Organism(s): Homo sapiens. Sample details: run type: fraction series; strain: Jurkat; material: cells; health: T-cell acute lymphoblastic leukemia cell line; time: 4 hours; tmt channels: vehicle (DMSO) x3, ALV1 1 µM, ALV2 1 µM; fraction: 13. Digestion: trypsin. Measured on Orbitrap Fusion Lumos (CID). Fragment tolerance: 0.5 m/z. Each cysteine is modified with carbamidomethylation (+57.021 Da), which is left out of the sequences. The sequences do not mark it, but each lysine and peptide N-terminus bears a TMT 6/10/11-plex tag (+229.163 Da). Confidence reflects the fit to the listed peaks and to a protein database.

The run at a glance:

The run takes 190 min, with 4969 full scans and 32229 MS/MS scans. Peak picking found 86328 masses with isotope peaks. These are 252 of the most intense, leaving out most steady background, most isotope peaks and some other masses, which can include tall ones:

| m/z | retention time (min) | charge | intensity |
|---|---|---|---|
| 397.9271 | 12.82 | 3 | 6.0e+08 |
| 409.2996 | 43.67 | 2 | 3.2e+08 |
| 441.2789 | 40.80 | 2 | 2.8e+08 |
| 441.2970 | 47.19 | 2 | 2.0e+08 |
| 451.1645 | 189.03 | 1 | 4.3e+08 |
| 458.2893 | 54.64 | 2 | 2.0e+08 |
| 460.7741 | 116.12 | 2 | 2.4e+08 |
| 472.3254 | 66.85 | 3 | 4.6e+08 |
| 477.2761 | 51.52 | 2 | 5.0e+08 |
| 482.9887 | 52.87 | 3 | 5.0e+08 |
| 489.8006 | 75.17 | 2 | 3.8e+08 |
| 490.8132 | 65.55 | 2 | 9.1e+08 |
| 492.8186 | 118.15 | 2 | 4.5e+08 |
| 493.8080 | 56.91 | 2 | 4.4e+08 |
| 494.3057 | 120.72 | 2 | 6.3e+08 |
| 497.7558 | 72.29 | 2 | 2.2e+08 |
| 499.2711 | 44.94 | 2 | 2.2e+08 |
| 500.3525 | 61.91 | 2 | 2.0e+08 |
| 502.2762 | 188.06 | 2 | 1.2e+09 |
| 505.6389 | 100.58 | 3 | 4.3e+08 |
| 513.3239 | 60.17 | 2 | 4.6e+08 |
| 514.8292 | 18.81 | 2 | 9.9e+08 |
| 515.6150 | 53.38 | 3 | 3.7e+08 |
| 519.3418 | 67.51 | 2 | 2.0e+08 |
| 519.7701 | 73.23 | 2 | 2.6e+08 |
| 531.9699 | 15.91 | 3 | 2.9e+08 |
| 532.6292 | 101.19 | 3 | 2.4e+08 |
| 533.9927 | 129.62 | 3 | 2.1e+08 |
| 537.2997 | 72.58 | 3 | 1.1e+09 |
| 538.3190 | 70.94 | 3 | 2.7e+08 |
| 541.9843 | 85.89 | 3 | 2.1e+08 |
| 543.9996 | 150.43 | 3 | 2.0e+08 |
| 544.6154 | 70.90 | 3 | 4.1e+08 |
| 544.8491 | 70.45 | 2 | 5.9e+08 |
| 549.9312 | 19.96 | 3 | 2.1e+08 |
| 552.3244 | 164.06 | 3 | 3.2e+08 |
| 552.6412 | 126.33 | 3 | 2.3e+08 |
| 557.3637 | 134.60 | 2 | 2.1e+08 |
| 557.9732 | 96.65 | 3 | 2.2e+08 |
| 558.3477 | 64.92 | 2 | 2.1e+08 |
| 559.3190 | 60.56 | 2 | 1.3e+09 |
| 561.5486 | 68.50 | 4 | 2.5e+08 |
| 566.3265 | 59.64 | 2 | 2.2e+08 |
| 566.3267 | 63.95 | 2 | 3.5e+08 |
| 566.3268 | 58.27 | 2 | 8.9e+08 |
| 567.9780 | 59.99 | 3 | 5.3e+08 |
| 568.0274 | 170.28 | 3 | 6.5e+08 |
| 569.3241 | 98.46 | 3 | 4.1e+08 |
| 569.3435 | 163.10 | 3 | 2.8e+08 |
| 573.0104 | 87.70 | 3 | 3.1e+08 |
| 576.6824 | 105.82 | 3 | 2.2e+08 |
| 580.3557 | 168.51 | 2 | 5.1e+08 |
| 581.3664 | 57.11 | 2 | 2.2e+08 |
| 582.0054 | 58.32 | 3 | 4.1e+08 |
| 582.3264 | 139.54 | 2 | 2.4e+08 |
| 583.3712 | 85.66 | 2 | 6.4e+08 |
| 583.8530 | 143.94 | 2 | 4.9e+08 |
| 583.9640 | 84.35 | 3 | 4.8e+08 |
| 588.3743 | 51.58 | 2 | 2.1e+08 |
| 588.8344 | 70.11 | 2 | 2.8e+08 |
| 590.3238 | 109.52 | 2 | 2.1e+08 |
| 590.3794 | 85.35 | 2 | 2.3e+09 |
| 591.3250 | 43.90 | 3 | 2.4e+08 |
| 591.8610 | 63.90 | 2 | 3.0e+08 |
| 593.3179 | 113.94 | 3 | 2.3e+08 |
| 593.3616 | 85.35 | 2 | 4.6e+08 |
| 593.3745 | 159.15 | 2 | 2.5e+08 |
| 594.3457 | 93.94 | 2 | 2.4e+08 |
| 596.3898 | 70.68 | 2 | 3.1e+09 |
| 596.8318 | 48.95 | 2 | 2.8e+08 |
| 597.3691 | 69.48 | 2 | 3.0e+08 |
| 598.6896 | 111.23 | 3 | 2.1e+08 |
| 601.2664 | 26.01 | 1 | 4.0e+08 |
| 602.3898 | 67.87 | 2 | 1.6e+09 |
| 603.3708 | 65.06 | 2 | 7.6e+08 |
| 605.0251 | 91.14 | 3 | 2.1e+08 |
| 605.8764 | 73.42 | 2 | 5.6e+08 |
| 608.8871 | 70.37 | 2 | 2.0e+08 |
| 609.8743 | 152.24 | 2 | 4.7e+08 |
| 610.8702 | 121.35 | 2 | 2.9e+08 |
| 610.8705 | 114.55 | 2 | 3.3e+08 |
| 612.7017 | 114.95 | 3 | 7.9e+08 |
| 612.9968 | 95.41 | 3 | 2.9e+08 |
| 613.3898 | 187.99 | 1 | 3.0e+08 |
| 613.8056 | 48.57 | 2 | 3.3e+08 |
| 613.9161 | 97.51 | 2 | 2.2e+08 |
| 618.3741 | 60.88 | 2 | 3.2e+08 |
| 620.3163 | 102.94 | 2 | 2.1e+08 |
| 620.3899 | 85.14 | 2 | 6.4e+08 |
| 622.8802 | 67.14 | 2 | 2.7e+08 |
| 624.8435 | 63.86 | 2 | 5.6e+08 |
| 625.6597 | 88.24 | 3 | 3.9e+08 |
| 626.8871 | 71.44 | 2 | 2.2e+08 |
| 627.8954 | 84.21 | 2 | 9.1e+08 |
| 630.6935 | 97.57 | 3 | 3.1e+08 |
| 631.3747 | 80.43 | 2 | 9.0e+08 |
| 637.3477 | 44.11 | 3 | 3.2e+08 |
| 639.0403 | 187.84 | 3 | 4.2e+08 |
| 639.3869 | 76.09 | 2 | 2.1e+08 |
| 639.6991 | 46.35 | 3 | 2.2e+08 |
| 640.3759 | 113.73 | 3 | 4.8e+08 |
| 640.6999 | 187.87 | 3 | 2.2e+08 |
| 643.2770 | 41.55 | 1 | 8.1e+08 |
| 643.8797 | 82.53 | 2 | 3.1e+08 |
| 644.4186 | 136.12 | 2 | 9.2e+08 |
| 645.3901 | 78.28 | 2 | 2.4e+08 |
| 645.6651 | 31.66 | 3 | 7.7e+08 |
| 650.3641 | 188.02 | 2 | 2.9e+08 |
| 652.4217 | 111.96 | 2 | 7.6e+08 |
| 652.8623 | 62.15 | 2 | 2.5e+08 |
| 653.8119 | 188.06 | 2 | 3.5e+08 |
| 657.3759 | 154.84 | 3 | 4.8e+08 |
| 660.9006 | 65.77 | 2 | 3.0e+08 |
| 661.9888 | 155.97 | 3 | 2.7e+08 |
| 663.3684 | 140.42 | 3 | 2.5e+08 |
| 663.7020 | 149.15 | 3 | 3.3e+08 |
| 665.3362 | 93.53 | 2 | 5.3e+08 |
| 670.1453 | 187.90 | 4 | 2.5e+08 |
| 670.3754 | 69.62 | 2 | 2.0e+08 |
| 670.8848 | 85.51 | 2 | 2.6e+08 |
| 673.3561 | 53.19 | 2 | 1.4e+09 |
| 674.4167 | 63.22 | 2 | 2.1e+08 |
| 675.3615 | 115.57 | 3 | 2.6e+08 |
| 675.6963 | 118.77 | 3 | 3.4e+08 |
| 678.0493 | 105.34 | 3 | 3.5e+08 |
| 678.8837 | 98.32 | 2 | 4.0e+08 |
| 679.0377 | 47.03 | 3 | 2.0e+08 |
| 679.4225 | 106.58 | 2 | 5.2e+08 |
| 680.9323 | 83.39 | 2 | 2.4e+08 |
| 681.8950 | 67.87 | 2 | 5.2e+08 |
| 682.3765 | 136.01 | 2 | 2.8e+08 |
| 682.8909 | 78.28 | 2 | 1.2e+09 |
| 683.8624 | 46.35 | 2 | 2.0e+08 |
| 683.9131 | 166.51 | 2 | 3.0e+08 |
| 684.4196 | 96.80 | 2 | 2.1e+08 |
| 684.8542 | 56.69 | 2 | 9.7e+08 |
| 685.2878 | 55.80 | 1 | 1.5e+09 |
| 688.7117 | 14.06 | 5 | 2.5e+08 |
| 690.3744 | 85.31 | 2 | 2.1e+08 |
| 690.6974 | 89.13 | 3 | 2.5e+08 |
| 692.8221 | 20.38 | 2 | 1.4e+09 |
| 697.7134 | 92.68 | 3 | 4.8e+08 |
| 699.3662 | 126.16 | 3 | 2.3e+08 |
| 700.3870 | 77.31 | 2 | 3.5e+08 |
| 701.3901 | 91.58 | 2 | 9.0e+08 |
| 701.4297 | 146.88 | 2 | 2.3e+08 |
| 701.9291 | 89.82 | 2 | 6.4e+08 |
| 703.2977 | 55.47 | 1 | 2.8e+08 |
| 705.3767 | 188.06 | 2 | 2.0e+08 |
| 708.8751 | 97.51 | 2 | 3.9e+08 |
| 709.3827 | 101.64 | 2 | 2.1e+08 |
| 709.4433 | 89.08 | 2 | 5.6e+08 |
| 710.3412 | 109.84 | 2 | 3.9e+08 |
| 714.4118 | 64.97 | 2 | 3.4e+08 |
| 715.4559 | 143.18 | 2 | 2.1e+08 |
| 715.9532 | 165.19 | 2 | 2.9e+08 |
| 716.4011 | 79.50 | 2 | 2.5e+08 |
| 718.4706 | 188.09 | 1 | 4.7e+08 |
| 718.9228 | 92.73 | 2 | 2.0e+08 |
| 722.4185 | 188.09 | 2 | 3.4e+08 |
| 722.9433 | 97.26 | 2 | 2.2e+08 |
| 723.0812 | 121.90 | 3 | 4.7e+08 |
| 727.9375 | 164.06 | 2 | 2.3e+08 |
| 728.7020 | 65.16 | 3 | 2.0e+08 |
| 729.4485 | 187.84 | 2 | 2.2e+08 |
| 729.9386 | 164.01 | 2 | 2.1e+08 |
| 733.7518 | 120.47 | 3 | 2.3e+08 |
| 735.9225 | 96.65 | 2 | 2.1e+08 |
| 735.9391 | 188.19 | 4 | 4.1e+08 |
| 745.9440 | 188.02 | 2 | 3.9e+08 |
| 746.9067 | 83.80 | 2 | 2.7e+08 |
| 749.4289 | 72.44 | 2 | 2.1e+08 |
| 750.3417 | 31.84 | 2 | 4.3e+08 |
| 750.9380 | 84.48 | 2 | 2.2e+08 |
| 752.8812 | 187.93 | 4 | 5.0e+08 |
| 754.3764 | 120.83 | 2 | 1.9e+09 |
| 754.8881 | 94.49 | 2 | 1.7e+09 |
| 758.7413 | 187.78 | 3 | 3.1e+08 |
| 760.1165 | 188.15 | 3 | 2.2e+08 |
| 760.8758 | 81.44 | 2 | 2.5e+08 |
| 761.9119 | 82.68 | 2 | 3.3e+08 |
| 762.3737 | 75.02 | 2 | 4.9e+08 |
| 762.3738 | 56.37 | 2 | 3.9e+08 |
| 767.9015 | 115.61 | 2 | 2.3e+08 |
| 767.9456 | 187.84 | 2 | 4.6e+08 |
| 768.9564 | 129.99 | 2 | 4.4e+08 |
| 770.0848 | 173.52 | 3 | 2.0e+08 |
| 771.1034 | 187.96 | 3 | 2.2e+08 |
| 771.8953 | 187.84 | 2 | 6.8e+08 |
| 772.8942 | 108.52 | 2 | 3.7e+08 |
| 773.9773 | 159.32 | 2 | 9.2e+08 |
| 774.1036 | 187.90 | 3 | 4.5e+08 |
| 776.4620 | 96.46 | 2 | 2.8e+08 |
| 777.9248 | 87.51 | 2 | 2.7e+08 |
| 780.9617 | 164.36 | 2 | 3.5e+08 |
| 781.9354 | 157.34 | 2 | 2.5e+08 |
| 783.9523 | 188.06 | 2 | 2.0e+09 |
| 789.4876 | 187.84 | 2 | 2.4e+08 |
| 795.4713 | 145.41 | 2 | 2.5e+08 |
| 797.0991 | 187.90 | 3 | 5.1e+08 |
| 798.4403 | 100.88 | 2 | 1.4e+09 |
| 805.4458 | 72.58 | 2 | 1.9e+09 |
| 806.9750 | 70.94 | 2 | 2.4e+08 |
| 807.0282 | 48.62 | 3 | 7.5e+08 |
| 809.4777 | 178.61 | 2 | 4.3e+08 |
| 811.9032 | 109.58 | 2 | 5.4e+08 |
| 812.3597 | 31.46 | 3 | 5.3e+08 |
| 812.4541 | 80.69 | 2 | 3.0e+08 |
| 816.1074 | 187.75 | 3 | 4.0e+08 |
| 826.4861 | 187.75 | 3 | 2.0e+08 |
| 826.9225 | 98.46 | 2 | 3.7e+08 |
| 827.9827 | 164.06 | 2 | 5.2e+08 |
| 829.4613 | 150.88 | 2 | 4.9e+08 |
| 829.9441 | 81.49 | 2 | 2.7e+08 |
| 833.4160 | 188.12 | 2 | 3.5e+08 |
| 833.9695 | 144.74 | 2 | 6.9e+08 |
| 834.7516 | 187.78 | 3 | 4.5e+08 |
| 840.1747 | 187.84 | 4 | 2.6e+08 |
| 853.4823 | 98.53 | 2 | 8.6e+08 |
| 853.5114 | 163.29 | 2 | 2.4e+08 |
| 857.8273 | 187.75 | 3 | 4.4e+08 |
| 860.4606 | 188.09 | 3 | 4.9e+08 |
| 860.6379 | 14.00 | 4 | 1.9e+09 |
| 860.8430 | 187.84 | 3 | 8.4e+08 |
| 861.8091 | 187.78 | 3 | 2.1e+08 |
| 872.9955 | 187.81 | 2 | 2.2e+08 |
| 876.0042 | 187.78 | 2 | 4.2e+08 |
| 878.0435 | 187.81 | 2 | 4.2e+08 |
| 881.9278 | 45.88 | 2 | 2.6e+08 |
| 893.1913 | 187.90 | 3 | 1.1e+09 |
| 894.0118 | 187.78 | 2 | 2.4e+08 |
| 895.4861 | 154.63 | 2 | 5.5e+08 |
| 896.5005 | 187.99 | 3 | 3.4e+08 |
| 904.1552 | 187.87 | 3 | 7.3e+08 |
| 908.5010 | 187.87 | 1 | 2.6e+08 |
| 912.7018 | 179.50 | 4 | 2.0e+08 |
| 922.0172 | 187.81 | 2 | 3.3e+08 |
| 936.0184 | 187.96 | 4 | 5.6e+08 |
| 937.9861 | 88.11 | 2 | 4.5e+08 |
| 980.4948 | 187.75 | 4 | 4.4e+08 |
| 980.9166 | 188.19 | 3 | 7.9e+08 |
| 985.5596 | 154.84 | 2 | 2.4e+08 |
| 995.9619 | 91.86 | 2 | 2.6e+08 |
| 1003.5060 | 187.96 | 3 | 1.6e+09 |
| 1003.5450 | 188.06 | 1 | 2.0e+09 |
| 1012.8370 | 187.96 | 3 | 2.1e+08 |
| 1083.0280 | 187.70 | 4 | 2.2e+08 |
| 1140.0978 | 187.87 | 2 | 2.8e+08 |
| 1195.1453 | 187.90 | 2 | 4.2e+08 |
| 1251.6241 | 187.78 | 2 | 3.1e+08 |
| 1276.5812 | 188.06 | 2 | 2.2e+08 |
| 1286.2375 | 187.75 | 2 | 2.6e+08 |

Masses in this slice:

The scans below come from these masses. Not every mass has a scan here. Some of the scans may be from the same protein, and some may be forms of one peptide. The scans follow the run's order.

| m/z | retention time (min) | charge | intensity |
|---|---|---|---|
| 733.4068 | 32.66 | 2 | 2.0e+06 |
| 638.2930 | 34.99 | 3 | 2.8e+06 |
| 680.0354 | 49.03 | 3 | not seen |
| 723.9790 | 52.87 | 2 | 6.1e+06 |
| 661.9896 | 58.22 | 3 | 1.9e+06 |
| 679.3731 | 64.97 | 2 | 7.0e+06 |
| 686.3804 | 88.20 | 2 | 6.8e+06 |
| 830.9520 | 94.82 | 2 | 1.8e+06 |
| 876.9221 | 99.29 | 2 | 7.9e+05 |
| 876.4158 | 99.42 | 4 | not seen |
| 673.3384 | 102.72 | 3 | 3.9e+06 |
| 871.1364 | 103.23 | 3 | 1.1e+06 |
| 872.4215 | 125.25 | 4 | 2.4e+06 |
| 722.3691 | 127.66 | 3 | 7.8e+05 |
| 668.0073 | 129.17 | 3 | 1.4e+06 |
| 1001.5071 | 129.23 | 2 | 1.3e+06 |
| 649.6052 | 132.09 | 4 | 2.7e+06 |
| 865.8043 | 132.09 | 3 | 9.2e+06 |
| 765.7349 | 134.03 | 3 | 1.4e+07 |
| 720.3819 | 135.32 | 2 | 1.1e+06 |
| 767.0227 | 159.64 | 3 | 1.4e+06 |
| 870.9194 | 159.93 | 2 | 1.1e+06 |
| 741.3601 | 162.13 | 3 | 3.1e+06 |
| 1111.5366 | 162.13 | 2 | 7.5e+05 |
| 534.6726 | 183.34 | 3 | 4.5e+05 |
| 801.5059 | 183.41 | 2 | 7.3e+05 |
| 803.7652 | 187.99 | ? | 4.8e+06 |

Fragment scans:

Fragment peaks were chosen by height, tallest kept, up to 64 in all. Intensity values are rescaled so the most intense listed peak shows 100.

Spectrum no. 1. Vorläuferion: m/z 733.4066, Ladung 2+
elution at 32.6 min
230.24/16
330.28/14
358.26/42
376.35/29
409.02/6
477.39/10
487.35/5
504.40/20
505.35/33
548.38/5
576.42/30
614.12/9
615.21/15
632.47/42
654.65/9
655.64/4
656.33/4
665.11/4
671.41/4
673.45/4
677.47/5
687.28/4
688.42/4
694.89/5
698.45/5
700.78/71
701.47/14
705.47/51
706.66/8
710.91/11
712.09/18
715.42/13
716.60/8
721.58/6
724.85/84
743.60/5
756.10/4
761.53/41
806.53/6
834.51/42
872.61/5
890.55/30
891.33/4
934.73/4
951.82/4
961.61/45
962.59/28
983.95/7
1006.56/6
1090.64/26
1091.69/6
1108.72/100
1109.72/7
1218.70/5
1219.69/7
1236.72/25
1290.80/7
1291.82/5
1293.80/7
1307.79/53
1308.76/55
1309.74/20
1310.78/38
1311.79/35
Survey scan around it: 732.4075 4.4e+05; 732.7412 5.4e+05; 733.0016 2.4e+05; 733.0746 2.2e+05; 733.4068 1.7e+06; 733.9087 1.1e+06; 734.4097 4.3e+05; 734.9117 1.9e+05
Top candidate: QFAEEQQK
Certainty: near certain, 99%
Protein: Synergin gamma (SYNRG, Q9UMZ2)
Assignments: 330.28: a1; 358.26: b1; 376.35: y1; 477.39: a2; 504.40: y2; 505.35: b2; 548.38: a3; 576.42: b3; 632.47: y3; 677.47: a4; 688.42: b4-NH3; 705.47: b4; 706.66: b4 13C; 724.85: precursor-H2O(2+); 743.60: y4-H2O; 761.53: y4; 806.53: a5; 834.51: b5; 872.61: y5-H2O; 890.55: y5; 961.61: y6; 962.59: b6; 1090.64: b7; 1108.72: y7; 1109.72: y7 13C

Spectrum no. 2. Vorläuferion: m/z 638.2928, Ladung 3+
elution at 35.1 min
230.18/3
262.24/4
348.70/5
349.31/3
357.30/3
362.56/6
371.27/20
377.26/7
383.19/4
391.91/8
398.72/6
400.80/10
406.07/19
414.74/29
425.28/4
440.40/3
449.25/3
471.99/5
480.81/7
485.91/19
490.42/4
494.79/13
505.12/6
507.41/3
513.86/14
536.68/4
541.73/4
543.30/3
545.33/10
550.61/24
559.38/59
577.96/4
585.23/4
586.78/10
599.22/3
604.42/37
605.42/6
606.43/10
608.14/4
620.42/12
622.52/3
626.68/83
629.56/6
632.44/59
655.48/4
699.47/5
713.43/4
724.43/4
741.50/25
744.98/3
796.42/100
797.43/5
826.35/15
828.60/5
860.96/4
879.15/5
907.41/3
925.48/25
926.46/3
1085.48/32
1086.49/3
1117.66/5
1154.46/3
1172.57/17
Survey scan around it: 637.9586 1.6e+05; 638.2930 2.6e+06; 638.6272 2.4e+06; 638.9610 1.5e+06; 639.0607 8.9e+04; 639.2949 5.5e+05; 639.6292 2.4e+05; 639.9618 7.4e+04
Top candidate: FINHSCEPNCYSR
Certainty: near certain, 99%
Protein: Histone-lysine N-methyltransferase 2A (KMT2A, Q03164)
Assignments: 262.24: y2; 349.31: a1; 371.27: b4(2+); 377.26: b1; 398.72: y6(2+); 414.74: b5(2+); 425.28: y3; 485.91: b6-H2O(2+); 490.42: b2; 494.79: b6(2+); 543.30: y8(2+); 550.61: b7-H2O(2+); 559.38: b7(2+); 585.23: y4; 586.78: y9(2+); 604.42: b3; 605.42: b3 13C; 632.44: precursor-H2O(3+); 655.48: y10(2+); 699.47: y5; 724.43: b4-NH3; 741.50: b4; 744.98: b10(2+); 796.42: y6; 797.43: y6 13C; 826.35: b11(2+); 828.60: b5; 907.41: y7-H2O; 925.48: y7; 926.46: y7 13C; 1085.48: y8; 1086.49: y8 13C; 1117.66: b7; 1154.46: y9-H2O; 1172.57: y9

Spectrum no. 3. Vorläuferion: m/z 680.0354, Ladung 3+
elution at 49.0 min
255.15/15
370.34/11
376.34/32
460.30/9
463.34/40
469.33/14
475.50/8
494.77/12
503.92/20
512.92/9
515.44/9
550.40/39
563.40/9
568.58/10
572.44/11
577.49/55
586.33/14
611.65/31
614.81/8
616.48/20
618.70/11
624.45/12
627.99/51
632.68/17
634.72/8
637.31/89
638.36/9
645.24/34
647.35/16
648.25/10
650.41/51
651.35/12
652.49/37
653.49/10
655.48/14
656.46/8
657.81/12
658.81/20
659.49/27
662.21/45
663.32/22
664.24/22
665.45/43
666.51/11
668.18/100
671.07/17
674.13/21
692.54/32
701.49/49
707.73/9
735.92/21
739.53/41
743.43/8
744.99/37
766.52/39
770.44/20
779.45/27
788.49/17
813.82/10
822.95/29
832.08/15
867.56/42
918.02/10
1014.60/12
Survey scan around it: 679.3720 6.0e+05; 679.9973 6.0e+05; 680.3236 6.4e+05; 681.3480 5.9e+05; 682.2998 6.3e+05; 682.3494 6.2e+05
Top candidate: TIAHSPTSFTESSSK
Certainty: near certain, 99%
Protein: Histone-lysine N-methyltransferase 2A (KMT2A, Q03164)
Assignments: 370.34: b5(2+); 376.34: y1; 460.30: b7-H2O(2+); 463.34: y2; 469.33: b7(2+); 503.92: b8-H2O(2+); 512.92: b8(2+); 515.44: b3; 550.40: y3; 577.49: b9-H2O(2+); 586.33: b9(2+); 624.45: a4; 627.99: b10-H2O(2+); 637.31: y4 or b10(2+); 650.41: y10(2+); 652.49: b4; 653.49: b4 13C; 674.13: precursor-H2O(3+); 692.54: b11-H2O(2+); 701.49: b11(2+); 735.92: b12-H2O(2+); 739.53: b5; 744.99: b12(2+); 766.52: y5; 779.45: b13-H2O(2+); 788.49: b13(2+); 822.95: b14-H2O(2+); 832.08: b14(2+); 867.56: y6; 1014.60: y7

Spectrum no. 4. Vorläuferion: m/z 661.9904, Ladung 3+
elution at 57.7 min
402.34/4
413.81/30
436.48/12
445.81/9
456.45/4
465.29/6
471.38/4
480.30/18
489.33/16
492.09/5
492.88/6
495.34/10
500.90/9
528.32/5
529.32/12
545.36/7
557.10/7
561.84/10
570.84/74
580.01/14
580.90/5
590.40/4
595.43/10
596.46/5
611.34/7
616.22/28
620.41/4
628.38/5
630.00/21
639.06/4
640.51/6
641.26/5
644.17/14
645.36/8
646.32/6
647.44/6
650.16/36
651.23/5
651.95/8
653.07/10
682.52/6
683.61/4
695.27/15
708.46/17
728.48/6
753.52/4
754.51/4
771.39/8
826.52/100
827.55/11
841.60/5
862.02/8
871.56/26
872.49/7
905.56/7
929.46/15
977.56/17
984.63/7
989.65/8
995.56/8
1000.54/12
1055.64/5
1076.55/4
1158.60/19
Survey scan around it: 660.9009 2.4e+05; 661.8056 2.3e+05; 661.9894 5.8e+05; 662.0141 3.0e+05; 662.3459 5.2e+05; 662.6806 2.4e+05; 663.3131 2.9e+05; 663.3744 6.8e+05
Top candidate: DSIYYIAGTCGNHQR
Certainty: near certain, 99%
Protein: Kelch repeat and BTB domain-containing protein 8 (KBTBD8, Q8NFY9)
Assignments: 436.48: b5(2+) or y7(2+); 465.29: y8(2+); 500.90: y9(2+); 545.36: b3; 611.34: y5; 630.00: y11-H2O(2+); 639.06: y11(2+); 708.46: b4; 771.39: y6; 841.60: b13(2+); 871.56: b5; 905.56: b14(2+); 929.46: y8; 984.63: b6; 1000.54: y9; 1055.64: b7

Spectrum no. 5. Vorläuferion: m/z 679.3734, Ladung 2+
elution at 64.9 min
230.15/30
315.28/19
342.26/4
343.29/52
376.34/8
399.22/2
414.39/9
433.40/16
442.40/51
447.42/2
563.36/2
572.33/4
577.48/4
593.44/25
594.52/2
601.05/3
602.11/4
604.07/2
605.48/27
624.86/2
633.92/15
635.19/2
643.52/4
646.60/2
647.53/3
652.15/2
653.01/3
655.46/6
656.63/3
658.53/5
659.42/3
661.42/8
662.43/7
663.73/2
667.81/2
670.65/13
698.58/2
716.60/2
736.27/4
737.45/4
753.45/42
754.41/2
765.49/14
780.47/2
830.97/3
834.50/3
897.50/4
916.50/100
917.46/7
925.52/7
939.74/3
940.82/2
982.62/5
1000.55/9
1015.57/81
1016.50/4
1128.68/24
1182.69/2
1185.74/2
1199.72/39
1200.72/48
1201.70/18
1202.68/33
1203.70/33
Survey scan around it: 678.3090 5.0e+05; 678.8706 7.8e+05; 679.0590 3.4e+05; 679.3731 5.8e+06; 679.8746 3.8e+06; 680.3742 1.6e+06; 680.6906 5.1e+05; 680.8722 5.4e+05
Top candidate: LVYCCGK
Certainty: near certain, 99%
Protein: Kelch repeat and BTB domain-containing protein 8 (KBTBD8, Q8NFY9)
Assignments: 315.28: a1; 343.29: b1; 376.34: y1; 414.39: a2; 433.40: y2; 442.40: b2; 577.48: a3; 593.44: y3; 594.52: y3 13C; 605.48: b3; 670.65: precursor-H2O(2+); 737.45: a4; 753.45: y4; 754.41: y4 13C; 765.49: b4; 897.50: a5; 916.50: y5; 917.46: y5 13C; 925.52: b5; 982.62: b6; 1015.57: y6; 1016.50: y6 13C

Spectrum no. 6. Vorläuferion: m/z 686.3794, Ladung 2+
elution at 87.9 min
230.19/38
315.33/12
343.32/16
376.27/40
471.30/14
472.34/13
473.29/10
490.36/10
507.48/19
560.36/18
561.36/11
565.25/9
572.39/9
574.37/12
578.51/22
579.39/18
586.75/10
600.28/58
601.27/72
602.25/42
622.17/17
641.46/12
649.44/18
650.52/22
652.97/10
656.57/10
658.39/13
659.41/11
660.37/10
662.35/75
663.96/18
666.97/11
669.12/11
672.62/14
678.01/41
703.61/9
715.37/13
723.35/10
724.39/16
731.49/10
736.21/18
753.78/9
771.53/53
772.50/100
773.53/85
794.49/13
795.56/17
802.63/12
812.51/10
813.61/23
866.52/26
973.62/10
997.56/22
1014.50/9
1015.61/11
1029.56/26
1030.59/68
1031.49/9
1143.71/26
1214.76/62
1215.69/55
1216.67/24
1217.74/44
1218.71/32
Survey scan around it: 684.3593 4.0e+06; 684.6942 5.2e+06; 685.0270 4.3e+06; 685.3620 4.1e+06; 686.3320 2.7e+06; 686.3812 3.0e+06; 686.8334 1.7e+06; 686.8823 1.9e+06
Top candidate: IGCYAAMK
Certainty: very likely, 90%
Protein: Gigaxonin (GAN, Q9H2C0)
Assignments: 315.33: a1; 343.32: b1; 376.27: y1; 490.36: y2-NH3; 507.48: y2; 560.36: b3; 578.51: y3; 649.44: y4; 723.35: b4; 794.49: b5; 795.56: y5-NH3; 812.51: y5; 1029.56: y7

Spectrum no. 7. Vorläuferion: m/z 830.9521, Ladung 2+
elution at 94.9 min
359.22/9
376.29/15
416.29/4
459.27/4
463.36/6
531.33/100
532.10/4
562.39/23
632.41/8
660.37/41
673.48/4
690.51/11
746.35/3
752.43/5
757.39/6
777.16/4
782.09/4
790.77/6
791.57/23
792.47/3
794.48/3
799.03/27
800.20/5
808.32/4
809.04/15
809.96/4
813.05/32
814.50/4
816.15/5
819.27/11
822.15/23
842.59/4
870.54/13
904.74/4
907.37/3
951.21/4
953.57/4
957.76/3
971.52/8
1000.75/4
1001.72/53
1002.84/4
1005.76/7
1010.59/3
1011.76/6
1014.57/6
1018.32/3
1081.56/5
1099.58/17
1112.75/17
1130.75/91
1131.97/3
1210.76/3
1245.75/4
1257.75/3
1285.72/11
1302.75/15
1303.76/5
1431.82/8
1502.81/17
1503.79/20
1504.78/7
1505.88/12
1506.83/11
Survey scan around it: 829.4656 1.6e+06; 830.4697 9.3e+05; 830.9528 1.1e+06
Top candidate: EGDEPITQWK
Certainty: near certain, 99%
Protein: Spindlin-2A (SPIN2A, Q99865) (or a close relative)
Assignments: 359.22: b1; 376.29: y1; 416.29: b2; 531.33: b3; 562.39: y2; 632.41: a4; 660.37: b4; 673.48: y3-NH3; 690.51: y3; 757.39: b5; 791.57: y4; 792.47: y4 13C; 822.15: precursor-H2O(2+); 842.59: a6; 870.54: b6; 904.74: y5; 953.57: b7-H2O; 971.52: b7; 1001.72: y6; 1002.84: y6 13C; 1081.56: b8-H2O; 1099.58: b8; 1112.75: y7-H2O; 1130.75: y7; 1245.75: y8; 1257.75: a9; 1285.72: b9; 1302.75: y9; 1303.76: y9 13C

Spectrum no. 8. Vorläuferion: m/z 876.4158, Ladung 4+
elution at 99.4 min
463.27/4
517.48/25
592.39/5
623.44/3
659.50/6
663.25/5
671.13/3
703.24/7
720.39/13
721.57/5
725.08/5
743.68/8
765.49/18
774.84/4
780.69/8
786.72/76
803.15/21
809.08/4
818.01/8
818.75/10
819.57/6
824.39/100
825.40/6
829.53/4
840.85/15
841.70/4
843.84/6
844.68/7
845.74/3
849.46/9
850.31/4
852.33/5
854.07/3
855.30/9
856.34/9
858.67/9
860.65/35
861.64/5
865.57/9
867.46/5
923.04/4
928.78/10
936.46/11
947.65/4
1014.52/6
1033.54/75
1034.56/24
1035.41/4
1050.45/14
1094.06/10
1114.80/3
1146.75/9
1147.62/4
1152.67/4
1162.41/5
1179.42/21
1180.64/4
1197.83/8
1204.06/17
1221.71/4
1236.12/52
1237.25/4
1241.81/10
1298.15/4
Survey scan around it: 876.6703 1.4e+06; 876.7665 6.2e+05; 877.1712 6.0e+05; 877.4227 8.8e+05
Top candidate: TSPCSM[+15.9949]ISAHSPRPLSCLELPSEGAEGSGSR
Certainty: near certain, 98%
Protein: Rho GTPase-activating protein 30 (ARHGAP30, Q7Z6I6)
Assignments: 463.27: y5; 517.48: y11(2+); 592.39: y6; 659.50: b10(2+); 720.39: y8; 721.57: y8 13C; 786.72: b19(3+); 824.39: b20(3+); 829.53: b13(2+); 849.46: y9; 850.31: y9 13C; 865.57: y25(3+); 928.78: b23(3+); 936.46: y10; 1033.54: y11; 1034.56: y11 13C; 1050.45: y20(2+); 1114.80: b18(2+); 1146.75: y12; 1147.62: y12 13C; 1152.67: a9; 1179.42: b19(2+); 1197.83: y23(2+)

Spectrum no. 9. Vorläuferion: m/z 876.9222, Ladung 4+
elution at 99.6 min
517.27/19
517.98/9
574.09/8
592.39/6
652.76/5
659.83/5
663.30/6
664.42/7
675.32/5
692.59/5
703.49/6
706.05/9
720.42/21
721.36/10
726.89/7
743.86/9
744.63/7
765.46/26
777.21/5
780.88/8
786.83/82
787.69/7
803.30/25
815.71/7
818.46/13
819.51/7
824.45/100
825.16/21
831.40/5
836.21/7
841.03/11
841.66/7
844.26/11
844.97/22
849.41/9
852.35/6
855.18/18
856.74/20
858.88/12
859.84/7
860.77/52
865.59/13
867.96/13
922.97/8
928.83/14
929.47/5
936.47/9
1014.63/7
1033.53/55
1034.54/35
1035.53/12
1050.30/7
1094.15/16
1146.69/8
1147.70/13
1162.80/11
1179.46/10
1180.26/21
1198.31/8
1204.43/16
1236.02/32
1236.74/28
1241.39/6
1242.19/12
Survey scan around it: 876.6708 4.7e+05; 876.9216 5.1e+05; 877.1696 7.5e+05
Top candidate: TSPCSM[+15.9949]ISAHSPRPLSCLELPSEGAEGSGSR at M+2
Certainty: near certain, 98%
Protein: Rho GTPase-activating protein 30 (ARHGAP30, Q7Z6I6)
Assignments: 517.27: y11(2+); 592.39: y6; 663.30: y7; 675.32: b4; 706.05: b17(3+); 720.42: y8; 721.36: y8 13C; 786.83: b19(3+); 818.46: y16(2+); 824.45: b20(3+); 831.40: y9-H2O; 849.41: y9; 856.74: b21(3+); 928.83: b23(3+); 936.47: y10; 1033.53: y11; 1034.54: y11 13C; 1050.30: y20(2+); 1146.69: y12; 1179.46: b19(2+); 1236.02: b20(2+); 1241.39: y24(2+)

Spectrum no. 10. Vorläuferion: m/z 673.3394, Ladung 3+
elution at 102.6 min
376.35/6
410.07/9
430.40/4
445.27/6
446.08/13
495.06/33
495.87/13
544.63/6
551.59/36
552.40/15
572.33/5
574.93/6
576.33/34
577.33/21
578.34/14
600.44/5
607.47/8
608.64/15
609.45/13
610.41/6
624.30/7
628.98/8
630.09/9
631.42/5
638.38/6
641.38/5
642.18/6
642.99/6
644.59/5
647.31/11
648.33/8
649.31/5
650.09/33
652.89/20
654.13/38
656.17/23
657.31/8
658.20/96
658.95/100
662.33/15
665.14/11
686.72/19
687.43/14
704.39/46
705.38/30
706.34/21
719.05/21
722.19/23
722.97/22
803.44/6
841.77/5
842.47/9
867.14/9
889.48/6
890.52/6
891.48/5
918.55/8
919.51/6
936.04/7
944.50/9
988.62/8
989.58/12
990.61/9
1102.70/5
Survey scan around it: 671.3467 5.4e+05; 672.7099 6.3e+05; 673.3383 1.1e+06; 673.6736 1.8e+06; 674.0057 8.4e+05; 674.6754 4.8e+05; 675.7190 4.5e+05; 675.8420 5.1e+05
Top candidate: TNCNVAVINVGAPAAGM[+15.9949]N
Certainty: very likely, 90%
Protein: ATP-dependent 6-phosphofructokinase, platelet type (PFKP, Q01813)
Assignments: 445.27: b2; 495.06: b7(2+); 551.59: b8(2+); 576.33: y6; 608.64: b9(2+); 647.31: y7; 658.20: b10(2+); 686.72: b11(2+); 687.43: y8-NH3; 704.39: y8; 722.19: b12(2+); 803.44: y9; 841.77: b15(2+); 889.48: b6; 988.62: b7

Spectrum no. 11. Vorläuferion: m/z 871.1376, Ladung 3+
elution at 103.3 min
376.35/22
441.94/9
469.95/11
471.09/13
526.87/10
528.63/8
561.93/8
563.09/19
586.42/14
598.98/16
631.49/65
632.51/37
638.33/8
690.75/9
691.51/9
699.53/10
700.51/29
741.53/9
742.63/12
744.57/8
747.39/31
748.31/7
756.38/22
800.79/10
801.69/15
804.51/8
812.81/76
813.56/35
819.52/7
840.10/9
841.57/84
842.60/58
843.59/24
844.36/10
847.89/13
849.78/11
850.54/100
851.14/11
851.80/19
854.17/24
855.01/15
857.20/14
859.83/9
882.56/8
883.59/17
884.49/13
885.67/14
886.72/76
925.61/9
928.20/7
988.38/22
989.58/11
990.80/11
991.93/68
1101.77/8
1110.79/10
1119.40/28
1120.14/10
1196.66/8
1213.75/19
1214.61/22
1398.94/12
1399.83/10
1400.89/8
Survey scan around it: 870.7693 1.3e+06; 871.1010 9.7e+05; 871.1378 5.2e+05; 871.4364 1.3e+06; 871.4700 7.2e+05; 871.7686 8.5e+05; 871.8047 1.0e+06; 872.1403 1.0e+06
Top candidate: TSNSQHGNSAPSLLM[+15.9949]PLPGTK
Certainty: near certain, 99%
Protein: Synergin gamma (SYNRG, Q9UMZ2)
Assignments: 376.35: y1; 528.63: b8(2+); 631.49: y4; 699.53: b12(2+); 744.57: y5; 747.39: b5; 748.31: b5 13C; 812.81: b14(2+); 841.57: y6; 842.60: y6 13C; 925.61: b16-H2O(2+); 1101.77: y8; 1213.75: b10; 1214.61: y9; 1398.94: y11; 1399.83: y11 13C

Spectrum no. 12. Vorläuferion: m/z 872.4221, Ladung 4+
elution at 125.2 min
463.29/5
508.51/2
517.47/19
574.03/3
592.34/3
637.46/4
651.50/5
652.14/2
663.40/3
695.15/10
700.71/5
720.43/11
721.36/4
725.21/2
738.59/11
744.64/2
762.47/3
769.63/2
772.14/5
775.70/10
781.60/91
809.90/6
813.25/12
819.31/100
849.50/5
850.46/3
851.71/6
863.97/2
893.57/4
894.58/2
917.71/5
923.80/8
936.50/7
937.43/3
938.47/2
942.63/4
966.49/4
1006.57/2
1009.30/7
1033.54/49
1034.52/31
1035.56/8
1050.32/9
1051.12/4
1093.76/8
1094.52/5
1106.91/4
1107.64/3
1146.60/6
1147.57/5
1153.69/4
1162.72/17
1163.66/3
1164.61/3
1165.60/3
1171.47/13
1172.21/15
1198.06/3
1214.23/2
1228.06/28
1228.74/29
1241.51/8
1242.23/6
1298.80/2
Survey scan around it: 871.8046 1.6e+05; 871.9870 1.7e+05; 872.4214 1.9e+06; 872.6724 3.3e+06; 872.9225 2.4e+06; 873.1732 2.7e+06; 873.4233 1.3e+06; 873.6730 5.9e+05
Against scan 8, the neutral mass is about 15.97 Da lighter. Shared peaks include that scan's y5, y6, y8, y9, y10, y11 and y11(2+). Shifted by that mass, divided by the ion's charge: scan 8's b19(2+) to 1171.47.
Top candidate: TSPCSMISAHSPRPLSCLELPSEGAEGSGSR
Certainty: near certain, 99%
Protein: Rho GTPase-activating protein 30 (ARHGAP30, Q7Z6I6)
Assignments: 463.29: y5; 517.47: y11(2+); 592.34: y6; 663.40: y7; 695.15: b11(2+) or y14(2+); 720.43: y8; 721.36: y8 13C; 762.47: b5; 849.50: y9; 850.46: y9 13C; 893.57: b6; 894.58: b6 13C; 923.80: y18(2+); 936.50: y10; 937.43: y10 13C; 1006.57: b7; 1033.54: y11; 1034.52: y11 13C; 1050.32: y20(2+) or b17(2+); 1093.76: y21(2+) or b8; 1171.47: b19(2+); 1228.06: b20(2+)

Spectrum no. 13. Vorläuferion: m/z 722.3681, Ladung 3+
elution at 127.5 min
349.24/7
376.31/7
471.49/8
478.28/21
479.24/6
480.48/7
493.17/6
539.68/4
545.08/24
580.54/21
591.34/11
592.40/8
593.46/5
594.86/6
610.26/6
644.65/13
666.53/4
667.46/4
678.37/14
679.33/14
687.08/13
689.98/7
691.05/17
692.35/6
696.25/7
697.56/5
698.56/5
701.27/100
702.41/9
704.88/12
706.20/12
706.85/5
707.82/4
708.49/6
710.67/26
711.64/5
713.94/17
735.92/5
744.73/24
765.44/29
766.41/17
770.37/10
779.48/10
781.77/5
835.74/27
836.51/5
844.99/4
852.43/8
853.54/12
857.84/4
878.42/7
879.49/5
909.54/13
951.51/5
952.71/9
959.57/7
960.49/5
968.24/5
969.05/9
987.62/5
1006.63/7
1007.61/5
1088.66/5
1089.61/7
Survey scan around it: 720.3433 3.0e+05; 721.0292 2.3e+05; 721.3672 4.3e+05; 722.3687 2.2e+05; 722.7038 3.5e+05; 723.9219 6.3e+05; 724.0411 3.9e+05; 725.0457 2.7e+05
Top candidate: TQGQDSLEAQLSSLESSR
Certainty: near certain, 99%
Protein: Histone-lysine N-methyltransferase 2A (KMT2A, Q03164)
Assignments: 349.24: y3; 478.28: y4; 479.24: y4 13C; 580.54: b9(2+); 591.34: y5; 644.65: b10(2+); 678.37: y6; 701.27: b11(2+); 744.73: b12(2+); 765.44: y7; 766.41: y7 13C; 878.42: y8; 952.71: b16(2+); 959.57: b7; 960.49: b7 13C; 1006.63: y9; 1007.61: y9 13C; 1088.66: b8

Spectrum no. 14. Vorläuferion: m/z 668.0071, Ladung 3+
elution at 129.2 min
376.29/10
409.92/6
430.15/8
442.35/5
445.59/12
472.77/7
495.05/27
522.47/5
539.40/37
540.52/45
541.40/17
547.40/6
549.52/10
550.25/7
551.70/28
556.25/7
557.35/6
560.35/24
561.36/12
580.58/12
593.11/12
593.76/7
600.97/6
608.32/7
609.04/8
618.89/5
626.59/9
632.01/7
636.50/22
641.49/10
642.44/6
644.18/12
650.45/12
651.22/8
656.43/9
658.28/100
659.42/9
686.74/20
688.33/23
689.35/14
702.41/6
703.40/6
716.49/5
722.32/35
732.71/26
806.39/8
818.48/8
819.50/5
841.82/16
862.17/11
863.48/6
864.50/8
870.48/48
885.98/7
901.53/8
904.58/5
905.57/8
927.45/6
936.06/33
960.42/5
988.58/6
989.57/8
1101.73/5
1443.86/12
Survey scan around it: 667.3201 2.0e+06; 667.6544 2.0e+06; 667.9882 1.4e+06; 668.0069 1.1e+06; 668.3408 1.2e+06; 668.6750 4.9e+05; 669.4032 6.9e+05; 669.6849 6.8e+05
Relative to scan 10, the neutral mass is about 16.00 Da lighter. Shared peaks include scan 10's b7, b7(2+), b9(2+), b10(2+), b11(2+), b12(2+) and b15(2+). Shifted by that mass: that scan's y6 to 560.35, y8 to 688.33.
Top candidate: TNCNVAVINVGAPAAGMN
Certainty: very likely, 90%
Protein: ATP-dependent 6-phosphofructokinase, platelet type (PFKP, Q01813)
Assignments: 495.05: b7(2+); 560.35: y6; 608.32: b9(2+); 658.28: b10(2+); 686.74: b11(2+); 688.33: y8; 702.41: b4-NH3; 722.32: b12(2+); 806.39: b14(2+); 818.48: b5; 819.50: b5 13C; 841.82: b15(2+); 901.53: y10; 988.58: b7; 1101.73: b8

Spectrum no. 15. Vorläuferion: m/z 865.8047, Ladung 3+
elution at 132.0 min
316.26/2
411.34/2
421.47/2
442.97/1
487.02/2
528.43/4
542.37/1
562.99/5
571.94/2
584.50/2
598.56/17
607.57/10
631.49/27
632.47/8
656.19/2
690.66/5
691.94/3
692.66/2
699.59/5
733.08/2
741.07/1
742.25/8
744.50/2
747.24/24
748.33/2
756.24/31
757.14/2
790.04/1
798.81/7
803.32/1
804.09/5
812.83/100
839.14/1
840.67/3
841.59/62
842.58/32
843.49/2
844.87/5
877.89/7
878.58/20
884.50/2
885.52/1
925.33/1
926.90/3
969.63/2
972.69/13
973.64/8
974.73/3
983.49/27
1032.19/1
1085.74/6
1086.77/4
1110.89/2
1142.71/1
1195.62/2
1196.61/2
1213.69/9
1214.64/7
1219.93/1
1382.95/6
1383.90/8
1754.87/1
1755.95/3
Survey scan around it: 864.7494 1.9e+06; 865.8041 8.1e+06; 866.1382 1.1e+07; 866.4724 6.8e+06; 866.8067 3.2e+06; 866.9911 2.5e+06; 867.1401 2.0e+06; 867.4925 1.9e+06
Compared with scan 11, the neutral mass is about 16.00 Da lighter. Recurring here: scan 11's b8(2+), b10, b12(2+), b14(2+), y4 and y6. Shifted by that mass: scan 11's y8 to 1085.74, y11 to 1382.95.
Top candidate: TSNSQHGNSAPSLLMPLPGTK
Certainty: near certain, 99%
Protein: Synergin gamma (SYNRG, Q9UMZ2)
Assignments: 528.43: b8(2+); 571.94: b9(2+); 598.56: b10-H2O(2+); 607.57: b10(2+); 631.49: y4; 632.47: y4 13C; 690.66: b12-H2O(2+); 691.94: y11(2+); 699.59: b12(2+); 747.24: b13-H2O(2+); 756.24: b13(2+); 812.83: b14(2+); 841.59: y6; 842.58: y6 13C; 877.89: b15(2+); 884.50: b6; 885.52: b6 13C; 972.69: y7; 973.64: y7 13C; 983.49: b17(2+); 1085.74: y8; 1086.77: y8 13C; 1195.62: b10-H2O; 1213.69: b10; 1214.64: b10 13C; 1382.95: y11

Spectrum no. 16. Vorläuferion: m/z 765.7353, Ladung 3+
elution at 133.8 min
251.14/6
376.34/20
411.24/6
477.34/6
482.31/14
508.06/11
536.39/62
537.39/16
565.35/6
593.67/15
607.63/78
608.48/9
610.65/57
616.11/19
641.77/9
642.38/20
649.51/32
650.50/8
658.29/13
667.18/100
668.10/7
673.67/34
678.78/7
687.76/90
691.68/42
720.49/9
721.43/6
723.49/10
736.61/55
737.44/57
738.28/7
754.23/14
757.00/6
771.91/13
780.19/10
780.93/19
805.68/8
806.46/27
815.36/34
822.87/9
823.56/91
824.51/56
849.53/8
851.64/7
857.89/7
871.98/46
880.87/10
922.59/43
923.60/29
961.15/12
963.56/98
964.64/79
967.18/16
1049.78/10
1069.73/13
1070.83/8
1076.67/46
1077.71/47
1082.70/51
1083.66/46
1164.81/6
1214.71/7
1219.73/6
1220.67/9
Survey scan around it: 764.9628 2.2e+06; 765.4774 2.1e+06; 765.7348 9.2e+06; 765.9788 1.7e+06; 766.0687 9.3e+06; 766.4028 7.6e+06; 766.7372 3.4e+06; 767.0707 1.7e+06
Top candidate: DVYLQDIHCVSSLCK
Certainty: near certain, 99%
Protein: Rho GTPase-activating protein 30 (ARHGAP30, Q7Z6I6)
Assignments: 376.34: y1; 482.31: b6(2+); 536.39: y2; 537.39: y2 13C; 607.63: b8(2+); 610.65: y8(2+); 649.51: y3; 650.50: y3 13C; 667.18: y9(2+); 687.76: b9(2+); 720.49: b4; 736.61: y4; 806.46: y5-NH3; 823.56: y5; 824.51: y5 13C; 880.87: b13(2+); 922.59: y6; 923.60: y6 13C; 963.56: b6; 967.18: y14-H2O(2+); 1076.67: b7; 1082.70: y7; 1219.73: y8

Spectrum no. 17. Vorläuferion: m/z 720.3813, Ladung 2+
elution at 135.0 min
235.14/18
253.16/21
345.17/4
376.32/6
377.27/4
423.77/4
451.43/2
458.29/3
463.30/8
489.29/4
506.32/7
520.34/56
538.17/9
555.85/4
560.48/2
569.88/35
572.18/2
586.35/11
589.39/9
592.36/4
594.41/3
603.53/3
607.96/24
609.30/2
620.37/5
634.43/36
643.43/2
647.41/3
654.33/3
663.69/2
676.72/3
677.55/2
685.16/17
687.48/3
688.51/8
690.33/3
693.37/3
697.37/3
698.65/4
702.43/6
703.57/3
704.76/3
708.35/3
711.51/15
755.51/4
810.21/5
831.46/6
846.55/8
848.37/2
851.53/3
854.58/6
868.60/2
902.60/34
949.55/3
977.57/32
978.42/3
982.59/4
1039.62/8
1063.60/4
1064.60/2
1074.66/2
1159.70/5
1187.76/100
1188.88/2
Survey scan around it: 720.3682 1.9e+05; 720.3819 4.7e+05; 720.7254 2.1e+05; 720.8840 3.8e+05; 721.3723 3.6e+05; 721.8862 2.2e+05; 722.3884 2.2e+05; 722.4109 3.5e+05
Top candidate: DLQPYMPIPH
Certainty: near certain, 99%
Protein: Inner nuclear membrane protein Man1 (LEMD3, Q9Y2U8)
Assignments: 235.14: y2-H2O; 253.16: y2; 345.17: b1; 458.29: b2; 463.30: y4; 586.35: b3; 594.41: y5; 711.51: precursor-H2O(2+); 846.55: b5; 854.58: y7; 949.55: a6; 977.57: b6; 978.42: b6 13C; 982.59: y8; 1074.66: b7; 1159.70: a8; 1187.76: b8; 1188.88: b8 13C

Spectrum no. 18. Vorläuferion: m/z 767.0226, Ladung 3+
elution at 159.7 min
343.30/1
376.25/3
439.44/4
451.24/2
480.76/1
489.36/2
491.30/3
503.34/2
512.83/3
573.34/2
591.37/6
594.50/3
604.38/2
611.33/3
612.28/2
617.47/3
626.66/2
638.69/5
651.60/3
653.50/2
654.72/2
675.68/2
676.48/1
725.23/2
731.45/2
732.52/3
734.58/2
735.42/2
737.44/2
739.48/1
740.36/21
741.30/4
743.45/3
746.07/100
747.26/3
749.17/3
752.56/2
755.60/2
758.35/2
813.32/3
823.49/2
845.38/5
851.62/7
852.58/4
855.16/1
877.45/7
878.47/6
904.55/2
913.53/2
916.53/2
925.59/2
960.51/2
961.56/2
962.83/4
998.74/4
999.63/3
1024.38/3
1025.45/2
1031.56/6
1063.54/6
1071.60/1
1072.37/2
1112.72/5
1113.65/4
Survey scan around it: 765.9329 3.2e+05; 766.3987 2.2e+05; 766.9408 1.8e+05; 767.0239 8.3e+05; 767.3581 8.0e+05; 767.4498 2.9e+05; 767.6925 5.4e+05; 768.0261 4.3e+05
Top candidate: IFTPYFNYM[+15.9949]HECFER
Certainty: near certain, 99%
Protein: Sorting nexin-27 (SNX27, Q96L92)
Assignments: 512.83: y7(2+); 591.37: b3; 611.33: y4; 740.36: y5; 741.30: y5 13C; 851.62: b5; 852.58: b5 13C; 877.45: y6; 1024.38: y7; 1025.45: y7 13C; 1112.72: b7

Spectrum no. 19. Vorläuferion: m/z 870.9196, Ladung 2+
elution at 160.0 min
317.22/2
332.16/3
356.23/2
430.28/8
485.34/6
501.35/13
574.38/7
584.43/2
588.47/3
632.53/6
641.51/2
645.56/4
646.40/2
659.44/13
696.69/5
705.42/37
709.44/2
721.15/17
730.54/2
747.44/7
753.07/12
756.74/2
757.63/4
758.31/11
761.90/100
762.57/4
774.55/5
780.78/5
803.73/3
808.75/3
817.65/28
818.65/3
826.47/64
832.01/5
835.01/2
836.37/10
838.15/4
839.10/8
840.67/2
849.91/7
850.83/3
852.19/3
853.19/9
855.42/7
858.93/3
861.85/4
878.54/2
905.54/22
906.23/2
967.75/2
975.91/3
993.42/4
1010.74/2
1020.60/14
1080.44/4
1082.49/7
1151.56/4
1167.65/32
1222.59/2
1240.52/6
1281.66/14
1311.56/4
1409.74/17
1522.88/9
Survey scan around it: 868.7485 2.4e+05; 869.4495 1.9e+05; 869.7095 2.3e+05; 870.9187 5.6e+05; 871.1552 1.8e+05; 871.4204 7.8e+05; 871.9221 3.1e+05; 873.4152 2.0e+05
Top candidate: SIASADMDFNQLEA
Certainty: near certain, 99%
Protein: COMM domain-containing protein 1 (COMMD1, Q8N668)
Assignments: 317.22: b1; 332.16: y3; 430.28: b2; 501.35: b3; 574.38: y5; 588.47: b4; 641.51: b5-H2O; 659.44: b5; 774.55: b6; 836.37: y7; 905.54: b7; 1020.60: b8; 1082.49: y9; 1167.65: b9; 1222.59: y11-H2O; 1240.52: y11; 1281.66: b10; 1311.56: y12; 1409.74: b11; 1522.88: b12

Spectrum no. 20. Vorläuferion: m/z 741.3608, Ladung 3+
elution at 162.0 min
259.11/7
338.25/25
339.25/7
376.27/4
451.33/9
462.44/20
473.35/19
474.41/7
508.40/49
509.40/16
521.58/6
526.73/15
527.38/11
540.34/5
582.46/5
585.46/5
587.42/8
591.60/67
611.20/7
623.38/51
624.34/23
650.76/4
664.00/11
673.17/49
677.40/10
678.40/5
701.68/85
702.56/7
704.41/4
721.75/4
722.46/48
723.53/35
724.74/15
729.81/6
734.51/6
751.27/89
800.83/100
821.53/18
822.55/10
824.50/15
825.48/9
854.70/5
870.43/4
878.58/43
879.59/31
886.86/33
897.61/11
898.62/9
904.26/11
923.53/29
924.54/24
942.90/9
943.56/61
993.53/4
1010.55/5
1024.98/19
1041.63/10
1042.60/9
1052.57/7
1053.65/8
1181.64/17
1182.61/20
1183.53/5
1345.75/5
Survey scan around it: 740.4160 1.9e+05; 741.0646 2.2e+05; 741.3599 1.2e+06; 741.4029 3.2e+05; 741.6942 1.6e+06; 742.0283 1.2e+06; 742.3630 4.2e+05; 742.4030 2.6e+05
Top candidate: SCAEFVEEYGVVDGIYR
Certainty: near certain, 99%
Protein: Rho GTPase-activating protein 30 (ARHGAP30, Q7Z6I6)
Assignments: 338.25: y2; 451.33: y3; 462.44: b6(2+); 508.40: y4; 509.40: y4 13C; 521.58: y9(2+); 582.46: b8-H2O(2+); 591.60: b8(2+); 623.38: y5; 624.34: y5 13C; 664.00: b9-H2O(2+); 673.17: b9(2+); 677.40: b4; 678.40: b4 13C; 701.68: b10(2+); 704.41: y6-H2O; 722.46: y6; 751.27: b11(2+); 800.83: b12(2+); 821.53: y7; 822.55: y7 13C; 824.50: b5; 825.48: b5 13C; 878.58: y8; 879.59: y8 13C; 886.86: b14(2+); 923.53: b6; 942.90: b15(2+); 1024.98: b16(2+); 1041.63: y9; 1052.57: b7; 1181.64: b8

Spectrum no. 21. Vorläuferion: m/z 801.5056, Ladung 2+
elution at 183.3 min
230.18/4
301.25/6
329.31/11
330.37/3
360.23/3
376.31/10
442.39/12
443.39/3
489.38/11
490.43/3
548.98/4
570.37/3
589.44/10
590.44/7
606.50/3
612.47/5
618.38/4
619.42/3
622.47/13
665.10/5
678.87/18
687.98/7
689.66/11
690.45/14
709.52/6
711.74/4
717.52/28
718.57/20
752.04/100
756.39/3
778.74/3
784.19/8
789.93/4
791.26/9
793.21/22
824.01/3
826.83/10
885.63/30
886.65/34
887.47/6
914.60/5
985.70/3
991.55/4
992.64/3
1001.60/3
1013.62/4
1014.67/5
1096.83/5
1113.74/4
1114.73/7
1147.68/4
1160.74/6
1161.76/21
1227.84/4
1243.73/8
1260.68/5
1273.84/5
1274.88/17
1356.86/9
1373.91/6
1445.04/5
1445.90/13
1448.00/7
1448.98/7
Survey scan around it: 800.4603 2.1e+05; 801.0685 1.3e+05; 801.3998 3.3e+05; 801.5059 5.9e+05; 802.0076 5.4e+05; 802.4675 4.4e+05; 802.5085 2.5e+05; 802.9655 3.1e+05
Top candidate: VIFQPVAELK
Certainty: near certain, 99%
Protein: ATP-dependent 6-phosphofructokinase, platelet type (PFKP, Q01813)
Assignments: 301.25: a1; 329.31: b1; 376.31: y1; 442.39: b2; 489.38: y2; 490.43: y2 13C; 589.44: b3; 618.38: y3; 689.66: y4 or a4; 717.52: b4; 885.63: y6; 1013.62: y7; 1096.83: b8-NH3; 1113.74: b8; 1160.74: y8; 1273.84: y9

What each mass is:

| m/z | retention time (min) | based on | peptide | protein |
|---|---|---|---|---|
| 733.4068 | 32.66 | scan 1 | QFAEEQQK | SYNRG |
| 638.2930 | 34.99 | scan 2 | FINHSCEPNCYSR | KMT2A |
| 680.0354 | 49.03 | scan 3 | TIAHSPTSFTESSSK | KMT2A |
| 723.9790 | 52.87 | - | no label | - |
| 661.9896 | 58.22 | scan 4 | DSIYYIAGTCGNHQR | KBTBD8 |
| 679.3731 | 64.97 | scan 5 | LVYCCGK | KBTBD8 |
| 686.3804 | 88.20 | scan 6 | IGCYAAMK | GAN |
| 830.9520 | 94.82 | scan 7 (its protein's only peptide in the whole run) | EGDEPITQWK | SPIN2A (or a close relative) (rests on one peptide) |
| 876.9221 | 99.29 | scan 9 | TSPCSM[+15.9949]ISAHSPRPLSCLELPSEGAEGSGSR at M+2 | ARHGAP30 |
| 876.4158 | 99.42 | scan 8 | TSPCSM[+15.9949]ISAHSPRPLSCLELPSEGAEGSGSR | ARHGAP30 |
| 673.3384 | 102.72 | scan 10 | TNCNVAVINVGAPAAGM[+15.9949]N | PFKP |
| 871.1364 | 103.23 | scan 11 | TSNSQHGNSAPSLLM[+15.9949]PLPGTK | SYNRG |
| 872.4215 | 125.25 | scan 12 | TSPCSMISAHSPRPLSCLELPSEGAEGSGSR | ARHGAP30 |
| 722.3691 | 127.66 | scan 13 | TQGQDSLEAQLSSLESSR | KMT2A |
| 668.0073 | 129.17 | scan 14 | TNCNVAVINVGAPAAGMN | PFKP |
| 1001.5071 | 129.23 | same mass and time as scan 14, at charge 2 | TNCNVAVINVGAPAAGMN | PFKP |
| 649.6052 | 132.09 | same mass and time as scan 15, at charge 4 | TSNSQHGNSAPSLLMPLPGTK | SYNRG |
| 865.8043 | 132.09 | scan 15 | TSNSQHGNSAPSLLMPLPGTK | SYNRG |
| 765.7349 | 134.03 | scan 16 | DVYLQDIHCVSSLCK | ARHGAP30 |
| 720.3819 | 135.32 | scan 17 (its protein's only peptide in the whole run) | DLQPYMPIPH | LEMD3 (rests on one peptide) |
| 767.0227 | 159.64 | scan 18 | IFTPYFNYM[+15.9949]HECFER | SNX27 |
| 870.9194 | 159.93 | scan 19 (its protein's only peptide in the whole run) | SIASADMDFNQLEA | COMMD1 (rests on one peptide) |
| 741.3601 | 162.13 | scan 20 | SCAEFVEEYGVVDGIYR | ARHGAP30 |
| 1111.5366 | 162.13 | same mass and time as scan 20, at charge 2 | SCAEFVEEYGVVDGIYR | ARHGAP30 |
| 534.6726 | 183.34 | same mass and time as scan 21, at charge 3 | VIFQPVAELK | PFKP |
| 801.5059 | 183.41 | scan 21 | VIFQPVAELK | PFKP |
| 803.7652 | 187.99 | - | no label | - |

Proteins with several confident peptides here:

- Scans 1, 11 and 15: 2 peptides of Synergin gamma (SYNRG, Q9UMZ2). These scans cover residues 118-125 and 486-506 of its 1314 residues.
- Scans 2, 3 and 13: 3 peptides of Histone-lysine N-methyltransferase 2A (KMT2A, Q03164). These scans cover residues 2094-2108, 2791-2808 and 3904-3916 of its 3969 residues.
- Scans 4 and 5: 2 peptides of Kelch repeat and BTB domain-containing protein 8 (KBTBD8, Q8NFY9). These scans cover residues 385-391 and 481-495 of its 601 residues.
- Scans 8, 9, 12, 16 and 20: 3 peptides of Rho GTPase-activating protein 30 (ARHGAP30, Q7Z6I6). These scans cover residues 39-55, 81-95 and 1033-1063 of its 1101 residues.
- Scans 10, 14 and 21: 2 peptides of ATP-dependent 6-phosphofructokinase, platelet type (PFKP, Q01813). These scans cover residues 409-426 and 727-736 of its 784 residues.